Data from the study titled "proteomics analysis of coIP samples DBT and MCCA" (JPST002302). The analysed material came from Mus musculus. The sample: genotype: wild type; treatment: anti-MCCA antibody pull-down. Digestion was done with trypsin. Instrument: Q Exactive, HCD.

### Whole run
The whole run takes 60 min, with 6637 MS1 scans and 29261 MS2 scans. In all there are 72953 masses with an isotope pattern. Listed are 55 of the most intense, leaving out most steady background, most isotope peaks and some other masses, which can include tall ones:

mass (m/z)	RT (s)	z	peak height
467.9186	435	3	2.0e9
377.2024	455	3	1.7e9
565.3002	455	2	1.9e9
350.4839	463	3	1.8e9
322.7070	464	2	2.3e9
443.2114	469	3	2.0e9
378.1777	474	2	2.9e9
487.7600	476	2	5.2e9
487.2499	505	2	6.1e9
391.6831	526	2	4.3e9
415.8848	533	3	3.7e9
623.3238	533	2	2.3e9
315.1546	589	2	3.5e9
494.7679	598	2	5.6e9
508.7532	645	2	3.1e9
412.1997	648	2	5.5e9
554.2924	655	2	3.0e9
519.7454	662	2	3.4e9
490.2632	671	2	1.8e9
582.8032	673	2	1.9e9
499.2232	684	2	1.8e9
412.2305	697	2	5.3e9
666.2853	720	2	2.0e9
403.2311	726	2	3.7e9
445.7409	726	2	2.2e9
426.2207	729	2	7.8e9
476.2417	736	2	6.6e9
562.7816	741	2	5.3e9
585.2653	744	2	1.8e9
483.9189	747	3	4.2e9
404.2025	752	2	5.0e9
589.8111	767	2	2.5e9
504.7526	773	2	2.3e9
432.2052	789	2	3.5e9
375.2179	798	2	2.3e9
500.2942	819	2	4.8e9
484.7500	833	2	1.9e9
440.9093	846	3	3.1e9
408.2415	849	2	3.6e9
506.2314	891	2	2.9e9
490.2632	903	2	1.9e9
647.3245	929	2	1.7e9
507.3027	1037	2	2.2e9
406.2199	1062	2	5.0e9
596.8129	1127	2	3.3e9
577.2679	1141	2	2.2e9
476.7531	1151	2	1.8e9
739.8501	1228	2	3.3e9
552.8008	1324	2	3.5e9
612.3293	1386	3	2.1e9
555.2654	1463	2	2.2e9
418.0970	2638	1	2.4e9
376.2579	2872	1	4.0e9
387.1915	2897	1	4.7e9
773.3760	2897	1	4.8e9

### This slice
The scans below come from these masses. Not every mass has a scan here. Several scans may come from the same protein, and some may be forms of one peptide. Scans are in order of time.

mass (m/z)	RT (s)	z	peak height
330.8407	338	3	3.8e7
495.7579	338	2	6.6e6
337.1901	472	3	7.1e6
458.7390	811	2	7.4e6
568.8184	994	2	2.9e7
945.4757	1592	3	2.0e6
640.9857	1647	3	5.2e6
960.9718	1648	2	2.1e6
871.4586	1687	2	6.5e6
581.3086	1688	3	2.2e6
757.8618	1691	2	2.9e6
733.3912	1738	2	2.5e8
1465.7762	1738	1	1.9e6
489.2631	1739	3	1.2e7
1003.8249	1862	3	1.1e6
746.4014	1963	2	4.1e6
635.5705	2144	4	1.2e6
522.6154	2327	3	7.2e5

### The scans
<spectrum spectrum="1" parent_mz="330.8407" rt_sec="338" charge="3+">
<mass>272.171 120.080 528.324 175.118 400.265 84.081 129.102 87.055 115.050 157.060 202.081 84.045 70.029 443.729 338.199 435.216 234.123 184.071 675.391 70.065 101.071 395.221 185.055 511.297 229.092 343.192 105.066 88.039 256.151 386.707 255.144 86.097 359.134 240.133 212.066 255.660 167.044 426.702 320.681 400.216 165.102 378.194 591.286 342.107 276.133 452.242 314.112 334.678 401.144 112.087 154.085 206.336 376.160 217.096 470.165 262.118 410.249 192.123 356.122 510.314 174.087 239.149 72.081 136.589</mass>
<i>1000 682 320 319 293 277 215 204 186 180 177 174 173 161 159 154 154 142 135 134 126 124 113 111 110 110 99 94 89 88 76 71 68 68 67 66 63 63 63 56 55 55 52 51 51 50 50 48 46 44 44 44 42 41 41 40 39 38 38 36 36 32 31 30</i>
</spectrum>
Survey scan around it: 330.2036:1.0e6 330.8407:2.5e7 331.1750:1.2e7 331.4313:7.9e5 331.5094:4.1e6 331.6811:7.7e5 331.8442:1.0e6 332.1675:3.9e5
Identified fragments:
y1 +R: 175.118
y2 +P: 272.171
y2(2+): 136.589
y3 +K: 400.265
y4 +Q: 528.324
y5 +F: 675.391
y5(2+): 338.199
y6(2+) +N: 395.221
y7(2+) +N: 452.242
b2 +SN: 202.081
y2-NH3: 255.144
y3-NH3(2+): 192.123
y4-H2O: 510.314
y4-NH3: 511.297
y4-NH3(2+): 256.151
y6-NH3(2+): 386.707
y7-NH3(2+): 443.729
b2-H2O: 184.071
b2-NH3: 185.055
a2: 174.087
NN internal: 229.092
NF-CO internal: 234.123
NF internal: 262.118
FQ internal: 276.133
NNF internal: 376.160
imm P: 70.065
imm Q-NH3: 84.045
imm K-NH3: 84.081
imm N: 87.055
imm Q: 101.071
imm R-NH3: 112.087
imm F: 120.080
Match: SNNFQKPR
Reliability: near certain
Competing matches: none

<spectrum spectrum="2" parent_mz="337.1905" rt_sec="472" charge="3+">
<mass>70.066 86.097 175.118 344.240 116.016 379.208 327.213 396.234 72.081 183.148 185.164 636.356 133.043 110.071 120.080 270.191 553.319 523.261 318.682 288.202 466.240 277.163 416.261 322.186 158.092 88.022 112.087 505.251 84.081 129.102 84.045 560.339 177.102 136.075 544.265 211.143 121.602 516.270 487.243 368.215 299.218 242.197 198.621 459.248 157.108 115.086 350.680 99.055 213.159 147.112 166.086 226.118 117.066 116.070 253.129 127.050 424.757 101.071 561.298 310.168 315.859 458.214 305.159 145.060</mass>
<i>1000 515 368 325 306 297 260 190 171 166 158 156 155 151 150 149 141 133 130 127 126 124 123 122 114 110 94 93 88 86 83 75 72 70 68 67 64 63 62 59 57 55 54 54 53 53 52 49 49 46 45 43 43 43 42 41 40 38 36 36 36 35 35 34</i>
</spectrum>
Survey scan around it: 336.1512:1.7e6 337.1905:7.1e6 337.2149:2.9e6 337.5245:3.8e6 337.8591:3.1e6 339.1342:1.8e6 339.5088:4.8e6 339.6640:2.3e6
Identified fragments:
y1 +R: 175.118
y2 +L: 288.202
y3 +Q: 416.261
y4 +H: 553.319
y4(2+): 277.163
y5(2+) +M(ox): 350.680
b2 +PL: 211.143
y1-H2O: 157.108
y1-NH3: 158.092
y2-H2O: 270.191
y5-CH4SO: 636.356
y5-CH4SO(2+): 318.682
a2: 183.148
parent-CH4SO(3+): 315.859
HQL internal: 379.208
imm P: 70.066
imm V: 72.081
imm Q-NH3: 84.045
imm L/I: 86.097
imm Q: 101.071
imm H: 110.071
imm R-NH3: 112.087
Match: PLVM(ox)HQLR
Reliability: near certain
Competing matches: none

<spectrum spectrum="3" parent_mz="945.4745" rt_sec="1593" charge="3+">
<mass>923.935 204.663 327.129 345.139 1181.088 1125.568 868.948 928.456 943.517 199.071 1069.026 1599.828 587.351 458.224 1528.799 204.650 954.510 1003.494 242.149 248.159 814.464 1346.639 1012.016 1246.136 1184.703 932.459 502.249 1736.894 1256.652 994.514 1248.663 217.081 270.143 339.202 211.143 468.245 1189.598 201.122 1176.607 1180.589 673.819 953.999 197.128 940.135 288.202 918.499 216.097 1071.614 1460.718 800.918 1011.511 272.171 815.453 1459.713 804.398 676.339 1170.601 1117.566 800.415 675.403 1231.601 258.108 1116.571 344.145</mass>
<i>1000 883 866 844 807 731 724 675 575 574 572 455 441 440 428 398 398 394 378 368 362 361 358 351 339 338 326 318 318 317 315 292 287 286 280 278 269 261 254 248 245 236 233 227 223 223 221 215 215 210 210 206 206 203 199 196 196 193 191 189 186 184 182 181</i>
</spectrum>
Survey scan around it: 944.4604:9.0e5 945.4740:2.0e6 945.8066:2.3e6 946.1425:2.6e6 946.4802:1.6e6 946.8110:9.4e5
Identified fragments:
y2 +TK: 248.159
y6: 675.403
y10: 1176.607
b2 +(+26)-AL: 211.143
b3 +Q: 339.202
b4 +E: 468.245
b6 +AH: 676.339
b7 +Q: 804.398
b8 +Q: 932.459
b9 +A: 1003.494
b9(2+): 502.249
b10 +L: 1116.571
b11 +D: 1231.601
b12 +D: 1346.639
b12(2+): 673.819
b13 +L: 1459.713
LDD internal: 344.145
b10 M+1: 1117.566
b13 M+1: 1460.718
Match: (+26)-ALQEAHQQALDDLQAEEDKVNTLTK
Reliability: long shot
Competing matches: none

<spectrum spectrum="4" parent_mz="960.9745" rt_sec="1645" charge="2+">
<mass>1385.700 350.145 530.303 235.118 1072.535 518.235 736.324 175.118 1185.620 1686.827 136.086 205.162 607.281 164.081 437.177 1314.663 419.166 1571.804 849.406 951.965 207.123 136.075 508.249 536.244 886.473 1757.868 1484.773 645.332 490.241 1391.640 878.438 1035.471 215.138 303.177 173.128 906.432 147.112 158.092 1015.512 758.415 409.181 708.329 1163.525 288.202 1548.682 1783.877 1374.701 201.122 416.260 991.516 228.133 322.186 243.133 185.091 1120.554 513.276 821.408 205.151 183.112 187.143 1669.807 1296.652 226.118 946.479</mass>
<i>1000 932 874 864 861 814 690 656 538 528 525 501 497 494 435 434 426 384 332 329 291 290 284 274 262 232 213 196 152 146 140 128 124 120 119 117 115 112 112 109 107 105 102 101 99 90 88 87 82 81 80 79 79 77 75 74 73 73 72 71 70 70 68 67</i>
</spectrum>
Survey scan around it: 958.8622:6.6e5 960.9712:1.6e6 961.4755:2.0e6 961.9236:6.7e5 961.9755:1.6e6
Identified fragments:
y1 +R: 175.118
y2 +Q: 303.177
y3 +L: 416.260
y4 +N: 530.303
y5 +D: 645.332
y6 +I: 758.415
y7 +Q: 886.473
y8 +E: 1015.512
y9 +G: 1072.535
y10 +L: 1185.620
y11 +E: 1314.663
y12 +A: 1385.700
y13 +V: 1484.773
y14 +S: 1571.804
y15 +D: 1686.827
y16 +A: 1757.868
b1 +(+26)-H: 164.081
b2 +A: 235.118
b3 +D: 350.145
b4 +S: 437.177
b5 +V: 536.244
b6 +A: 607.281
b7 +E: 736.324
b8 +L: 849.406
b9 +G: 906.432
b10 +E: 1035.471
b10(2+): 518.235
b11 +Q: 1163.525
b13 +ID: 1391.640
y1-NH3: 158.092
y4-NH3: 513.276
y11-H2O: 1296.652
y15-NH3: 1669.807
b4-H2O: 419.166
a1: 136.086
a2: 207.123
a4: 409.181
a5: 508.249
a7: 708.329
a8: 821.408
a9: 878.438
parent-H2O(2+): 951.965
EL-CO internal: 215.138
NL internal: 228.133
EL internal: 243.133
Match: (+26)-HADSVAELGEQIDNLQR
Reliability: very likely
Competing matches: none

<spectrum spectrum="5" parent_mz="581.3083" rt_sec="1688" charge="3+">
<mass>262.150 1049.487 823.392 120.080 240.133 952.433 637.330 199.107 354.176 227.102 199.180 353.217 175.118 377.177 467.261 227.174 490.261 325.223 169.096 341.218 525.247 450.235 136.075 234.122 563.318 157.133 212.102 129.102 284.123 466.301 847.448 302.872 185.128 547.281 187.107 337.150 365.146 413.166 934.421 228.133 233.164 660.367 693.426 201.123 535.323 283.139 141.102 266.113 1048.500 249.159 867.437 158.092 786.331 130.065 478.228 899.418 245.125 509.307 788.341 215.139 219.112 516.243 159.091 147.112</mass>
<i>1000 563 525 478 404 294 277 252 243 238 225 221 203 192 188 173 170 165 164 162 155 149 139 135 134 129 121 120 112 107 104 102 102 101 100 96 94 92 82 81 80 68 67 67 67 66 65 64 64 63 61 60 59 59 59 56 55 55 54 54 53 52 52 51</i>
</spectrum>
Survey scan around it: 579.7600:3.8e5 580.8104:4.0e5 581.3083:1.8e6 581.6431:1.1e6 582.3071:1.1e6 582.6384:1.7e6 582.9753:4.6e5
Identified fragments:
y1 +R: 175.118
y2 +S: 262.150
y3 +D: 377.177
y4 +I: 490.261
y5 +F: 637.330
y7 +GQ(deam): 823.392
y8 +E: 952.433
y9 +P: 1049.487
y9(2+): 525.247
b2 +IL: 227.174
b3 +N: 341.218
b5 +PA: 509.307
b7 +AI: 693.426
y1-NH3: 158.092
y2-NH3: 245.125
y8-H2O: 934.421
y9-H2O(2+): 516.243
b6-NH3: 563.318
a2: 199.180
PA-CO internal: 141.102
AI-CO internal: 157.133
PA internal: 169.096
AI internal: 185.128
PE-CO internal: 199.107
NP internal: 212.102
PE internal: 227.102
LN internal: 228.133
PAA internal: 240.133
PEG-H2O internal: 266.113
NPA internal: 283.139
PEG internal: 284.123
PAAI internal: 353.217
NPAA internal: 354.176
PEGQ(deam) internal: 413.166
imm F: 120.080
Match: ILNPAAIPEGQ(deam)FIDSR
Reliability: very likely
Competing matches: none

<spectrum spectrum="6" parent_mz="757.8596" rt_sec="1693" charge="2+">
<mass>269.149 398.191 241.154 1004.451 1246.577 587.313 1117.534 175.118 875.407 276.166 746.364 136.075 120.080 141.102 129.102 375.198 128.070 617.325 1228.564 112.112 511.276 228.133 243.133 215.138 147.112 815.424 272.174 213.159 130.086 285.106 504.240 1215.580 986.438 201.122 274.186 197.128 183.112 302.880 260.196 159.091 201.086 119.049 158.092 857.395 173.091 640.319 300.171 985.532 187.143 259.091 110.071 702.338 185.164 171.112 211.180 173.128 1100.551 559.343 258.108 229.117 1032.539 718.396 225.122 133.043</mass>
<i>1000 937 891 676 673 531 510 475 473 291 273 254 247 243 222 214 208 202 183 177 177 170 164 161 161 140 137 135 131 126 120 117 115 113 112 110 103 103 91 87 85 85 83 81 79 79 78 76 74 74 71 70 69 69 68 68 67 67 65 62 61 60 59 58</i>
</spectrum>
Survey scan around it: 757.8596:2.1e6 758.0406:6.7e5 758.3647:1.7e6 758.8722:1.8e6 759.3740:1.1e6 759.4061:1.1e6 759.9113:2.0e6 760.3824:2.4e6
Identified fragments:
y1 +R: 175.118
y3 +AE: 375.198
y4 +E: 504.240
y5 +I: 617.325
y6 +E: 746.364
y7 +E: 875.407
y8 +E: 1004.451
y9 +L: 1117.534
y10 +E: 1246.577
b2 +(+26)-IE: 269.149
b3 +E: 398.191
b4 +L: 511.276
b5 +E: 640.319
y1-NH3: 158.092
y7-H2O: 857.395
y8-H2O: 986.438
y10-H2O: 1228.564
a1: 112.112
a2: 241.154
EA-CO internal: 173.091
EA internal: 201.086
EL-CO internal: 215.138
EL-H2O internal: 225.122
EL internal: 243.133
EE internal: 259.091
Match: (+26)-IEELEEEIEAER
Reliability: toss-up
Competing matches: (+26)-IEELEEELEAER, toss-up

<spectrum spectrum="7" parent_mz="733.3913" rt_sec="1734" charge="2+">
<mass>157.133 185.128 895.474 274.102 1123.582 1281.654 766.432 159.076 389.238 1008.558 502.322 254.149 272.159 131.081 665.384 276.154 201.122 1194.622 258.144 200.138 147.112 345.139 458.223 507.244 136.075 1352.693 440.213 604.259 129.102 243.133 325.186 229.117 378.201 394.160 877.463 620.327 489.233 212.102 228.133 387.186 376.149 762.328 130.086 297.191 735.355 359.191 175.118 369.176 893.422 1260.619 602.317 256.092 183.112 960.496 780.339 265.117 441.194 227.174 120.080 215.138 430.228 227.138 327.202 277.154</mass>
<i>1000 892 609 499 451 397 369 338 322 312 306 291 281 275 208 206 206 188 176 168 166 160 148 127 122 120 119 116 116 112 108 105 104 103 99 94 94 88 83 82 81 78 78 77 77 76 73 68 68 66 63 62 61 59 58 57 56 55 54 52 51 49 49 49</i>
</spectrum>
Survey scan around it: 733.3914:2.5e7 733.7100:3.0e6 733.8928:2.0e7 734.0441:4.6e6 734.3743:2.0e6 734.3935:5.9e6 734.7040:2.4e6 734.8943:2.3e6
Identified fragments:
y1 +K: 147.112
y2 +E: 276.154
y3 +L: 389.238
y4 +L: 502.322
y5 +Y: 665.384
y6 +T: 766.432
y7 +E: 895.474
y8 +I: 1008.558
y9 +D: 1123.582
y10 +A: 1194.622
y11 +S: 1281.654
y12 +A: 1352.693
b2 +LA: 185.128
b3 +S: 272.159
b5 +AD: 458.223
y1-H2O: 129.102
y1-NH3: 130.086
y2-H2O: 258.144
y7-H2O: 877.463
b3-H2O: 254.149
b4-H2O: 325.186
b5-H2O: 440.213
a2: 157.133
a5: 430.228
AS-CO internal: 131.081
AS internal: 159.076
DI-CO internal: 201.122
IE-CO internal: 215.138
LL internal: 227.174
DI internal: 229.117
IE internal: 243.133
SAD-H2O internal: 256.092
TY internal: 265.117
SAD internal: 274.102
YL internal: 277.154
ASAD internal: 345.139
ETY-H2O internal: 376.149
TYL internal: 378.201
SADI internal: 387.186
ETY internal: 394.160
IETY internal: 507.244
imm Y: 136.075
Match: LASADIETYLLEK
Reliability: near certain
Competing matches: none

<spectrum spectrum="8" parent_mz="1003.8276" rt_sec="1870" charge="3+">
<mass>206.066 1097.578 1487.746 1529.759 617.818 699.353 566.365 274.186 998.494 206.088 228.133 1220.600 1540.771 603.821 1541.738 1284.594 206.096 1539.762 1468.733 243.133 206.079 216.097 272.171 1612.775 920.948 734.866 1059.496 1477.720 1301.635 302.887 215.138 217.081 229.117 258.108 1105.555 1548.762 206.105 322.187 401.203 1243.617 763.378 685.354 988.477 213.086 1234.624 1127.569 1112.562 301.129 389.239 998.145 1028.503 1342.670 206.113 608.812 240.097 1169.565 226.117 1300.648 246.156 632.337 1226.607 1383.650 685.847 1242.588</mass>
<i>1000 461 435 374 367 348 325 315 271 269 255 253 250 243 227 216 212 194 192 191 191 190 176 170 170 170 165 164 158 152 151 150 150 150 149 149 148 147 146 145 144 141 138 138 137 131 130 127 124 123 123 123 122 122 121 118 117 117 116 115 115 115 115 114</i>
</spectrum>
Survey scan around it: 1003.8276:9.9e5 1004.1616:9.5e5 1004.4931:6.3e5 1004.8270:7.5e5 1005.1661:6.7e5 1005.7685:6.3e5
Identified fragments:
y3 +LEK: 389.239
y5 +GW: 632.337
y9: 1169.565
y10 +D: 1284.594
y11 +V: 1383.650
y13 +GT: 1541.738
y14 +A: 1612.775
b9: 998.494
b10 +V: 1097.578
b11 +H: 1234.624
b11(2+): 617.818
b12(2+) +Y: 699.353
b13 +A: 1468.733
b13(2+): 734.866
b14(2+) +G: 763.378
b17(2+) +TVD: 920.948
b19(2+) +YN: 1059.496
y8-H2O: 988.477
y13-CH4SO: 1477.720
y14-CH4SO: 1548.762
b11-H2O(2+): 608.812
parent-NH3(3+): 998.145
Match: GKQEAHFSLVHYAGTVDYNIM(ox)GWLEK
Reliability: very likely
Competing matches: none

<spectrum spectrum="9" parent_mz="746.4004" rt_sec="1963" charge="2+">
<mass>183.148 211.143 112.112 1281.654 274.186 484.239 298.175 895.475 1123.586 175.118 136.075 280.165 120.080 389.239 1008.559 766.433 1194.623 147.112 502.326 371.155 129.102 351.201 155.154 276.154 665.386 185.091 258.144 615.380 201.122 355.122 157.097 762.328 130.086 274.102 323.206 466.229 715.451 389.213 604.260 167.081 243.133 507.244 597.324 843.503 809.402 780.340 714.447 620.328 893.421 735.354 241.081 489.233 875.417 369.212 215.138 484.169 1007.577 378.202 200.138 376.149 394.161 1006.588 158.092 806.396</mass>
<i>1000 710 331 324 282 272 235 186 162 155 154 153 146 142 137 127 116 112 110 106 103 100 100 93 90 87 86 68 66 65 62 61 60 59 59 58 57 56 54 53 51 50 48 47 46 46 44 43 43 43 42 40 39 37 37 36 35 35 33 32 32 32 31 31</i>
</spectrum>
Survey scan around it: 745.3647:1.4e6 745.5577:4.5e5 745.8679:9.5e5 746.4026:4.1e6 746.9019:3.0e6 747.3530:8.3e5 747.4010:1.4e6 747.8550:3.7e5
Compared with scan 7, the neutral mass is about 26.02 Da heavier. Shared peaks include scan 7's y4, y5, y6, y7, y8, y9, y10 and y11. Shifted by that mass: that scan's b2 to 211.143, b3 to 298.175, b5 to 484.239.
Identified fragments:
y1 +K: 147.112
y2 +E: 276.154
y3 +L: 389.239
y4 +L: 502.326
y5 +Y: 665.386
y6 +T: 766.433
y7 +E: 895.475
y8 +I: 1008.559
y9 +D: 1123.586
y10 +A: 1194.623
y11 +S: 1281.654
b2 +(+26)-LA: 211.143
b3 +S: 298.175
b4 +A: 369.212
b5 +D: 484.239
b6 +I: 597.324
y1-H2O: 129.102
y1-NH3: 130.086
y2-H2O: 258.144
b3-H2O: 280.165
b4-H2O: 351.201
b5-H2O: 466.229
b8-H2O: 809.402
a1: 112.112
a2: 183.148
IE-CO internal: 215.138
IE internal: 243.133
SAD internal: 274.102
ETY-H2O internal: 376.149
TYL internal: 378.202
ETY internal: 394.161
IETY internal: 507.244
imm Y: 136.075
Match: (+26)-LASADIETYLLEK
Reliability: likely
Competing matches: none

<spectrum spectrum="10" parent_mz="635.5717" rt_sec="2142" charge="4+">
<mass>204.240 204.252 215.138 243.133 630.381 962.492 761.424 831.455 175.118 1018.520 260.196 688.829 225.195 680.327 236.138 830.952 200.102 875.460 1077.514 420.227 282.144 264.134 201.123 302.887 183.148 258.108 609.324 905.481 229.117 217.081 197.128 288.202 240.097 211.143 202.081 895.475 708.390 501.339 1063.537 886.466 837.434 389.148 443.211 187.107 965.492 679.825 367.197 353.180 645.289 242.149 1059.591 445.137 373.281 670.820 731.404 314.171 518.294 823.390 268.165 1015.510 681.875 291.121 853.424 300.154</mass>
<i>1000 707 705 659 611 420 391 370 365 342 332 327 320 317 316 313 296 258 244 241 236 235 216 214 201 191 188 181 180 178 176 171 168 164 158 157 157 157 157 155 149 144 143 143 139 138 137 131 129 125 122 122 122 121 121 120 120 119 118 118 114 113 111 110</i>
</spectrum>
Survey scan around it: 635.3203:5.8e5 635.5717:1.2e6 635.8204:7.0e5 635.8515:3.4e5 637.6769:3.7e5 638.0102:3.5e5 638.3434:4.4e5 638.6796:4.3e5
Identified fragments:
y2 +IK: 260.196
y3 +I: 373.281
y4 +Q: 501.339
y5 +E: 630.381
y6 +M: 761.424
y7 +N: 875.460
y8 +S: 962.492
y9 +T: 1063.537
b7: 905.481
b17(3+): 680.327
Match: (carb)-EKSEFKLELDDVTSNMEQIIK
Reliability: long shot
Competing matches: EK(carb)SEFKLELDDVTSNMEQIIK, long shot; EKSEFK(carb)LELDDVTSNMEQIIK, long shot

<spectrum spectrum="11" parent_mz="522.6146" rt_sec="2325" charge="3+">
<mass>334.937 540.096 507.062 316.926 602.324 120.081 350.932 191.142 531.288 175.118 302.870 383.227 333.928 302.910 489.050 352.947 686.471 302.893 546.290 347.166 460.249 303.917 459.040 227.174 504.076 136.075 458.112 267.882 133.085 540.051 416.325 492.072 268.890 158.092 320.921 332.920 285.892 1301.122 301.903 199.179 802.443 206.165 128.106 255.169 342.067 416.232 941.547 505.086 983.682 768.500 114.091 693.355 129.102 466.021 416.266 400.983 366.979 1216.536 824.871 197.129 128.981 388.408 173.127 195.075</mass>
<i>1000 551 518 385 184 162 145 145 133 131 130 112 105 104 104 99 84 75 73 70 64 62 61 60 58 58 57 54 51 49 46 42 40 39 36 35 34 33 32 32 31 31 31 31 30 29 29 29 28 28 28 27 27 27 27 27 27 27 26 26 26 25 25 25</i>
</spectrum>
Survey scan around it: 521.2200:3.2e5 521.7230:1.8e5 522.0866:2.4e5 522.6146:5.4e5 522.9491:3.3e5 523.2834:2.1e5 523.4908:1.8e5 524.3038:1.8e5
Identified fragments:
y1 +R: 175.118
y3 +GD: 347.166
y4 +I: 460.249
y5 +A: 531.288
y6 +A: 602.324
y8 +SI: 802.443
b2 +(ac)-VI: 255.169
b3 +Q: 383.227
b4 +Y: 546.290
b5 +F: 693.355
y1-NH3: 158.092
a1: 114.091
a2: 227.174
imm F: 120.081
imm Y: 136.075
Match: (ac)-VIQYFASIAAIGDR
Reliability: very likely
Competing matches: none

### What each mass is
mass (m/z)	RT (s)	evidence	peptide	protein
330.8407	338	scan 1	SNNFQKPR	Myh6 (or a close relative)
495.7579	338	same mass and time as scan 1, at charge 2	SNNFQKPR	Myh6 (or a close relative)
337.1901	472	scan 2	PLVM(ox)HQLR	Myh6 (or a close relative)
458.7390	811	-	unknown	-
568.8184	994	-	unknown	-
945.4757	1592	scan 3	(+26)-ALQEAHQQALDDLQAEEDKVNTLTK (only a guess)	Myh6 (or a close relative), if the peptide is right
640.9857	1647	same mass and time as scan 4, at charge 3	(+26)-HADSVAELGEQIDNLQR	Myh6 (or a close relative)
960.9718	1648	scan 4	(+26)-HADSVAELGEQIDNLQR	Myh6 (or a close relative)
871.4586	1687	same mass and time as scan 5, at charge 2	ILNPAAIPEGQ(deam)FIDSR	Myh6 (or a close relative)
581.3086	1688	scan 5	ILNPAAIPEGQ(deam)FIDSR	Myh6 (or a close relative)
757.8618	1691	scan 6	(+26)-IEELEEEIEAER (I or L uncertain)	Myh6 (or a close relative)
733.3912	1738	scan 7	LASADIETYLLEK	Myh6 (or a close relative)
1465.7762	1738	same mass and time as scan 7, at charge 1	LASADIETYLLEK	Myh6 (or a close relative)
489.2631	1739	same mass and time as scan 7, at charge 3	LASADIETYLLEK	Myh6 (or a close relative)
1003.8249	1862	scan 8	GKQEAHFSLVHYAGTVDYNIM(ox)GWLEK	Myh6
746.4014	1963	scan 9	(+26)-LASADIETYLLEK (uncertain)	Myh6 (or a close relative), if the peptide is right
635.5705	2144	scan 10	(carb)-EKSEFKLELDDVTSNMEQIIK (only a guess)	Myh6 (or a close relative), if the peptide is right
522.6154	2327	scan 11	(ac)-VIQYFASIAAIGDR	Myh6

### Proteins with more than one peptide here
- Scans 1, 2, 4, 5, 6, 7, 8 and 11: 8 peptides of Myosin-6 (Myh6, Q02566). These scans cover residues 191-204, 259-271, 561-568, 572-597, 689-696, 726-741, 1117-1128 and 1198-1214 of its 1938 residues. 6 of the peptides could also come from a close relative. Scans 3, 9 and 10 may belong here too.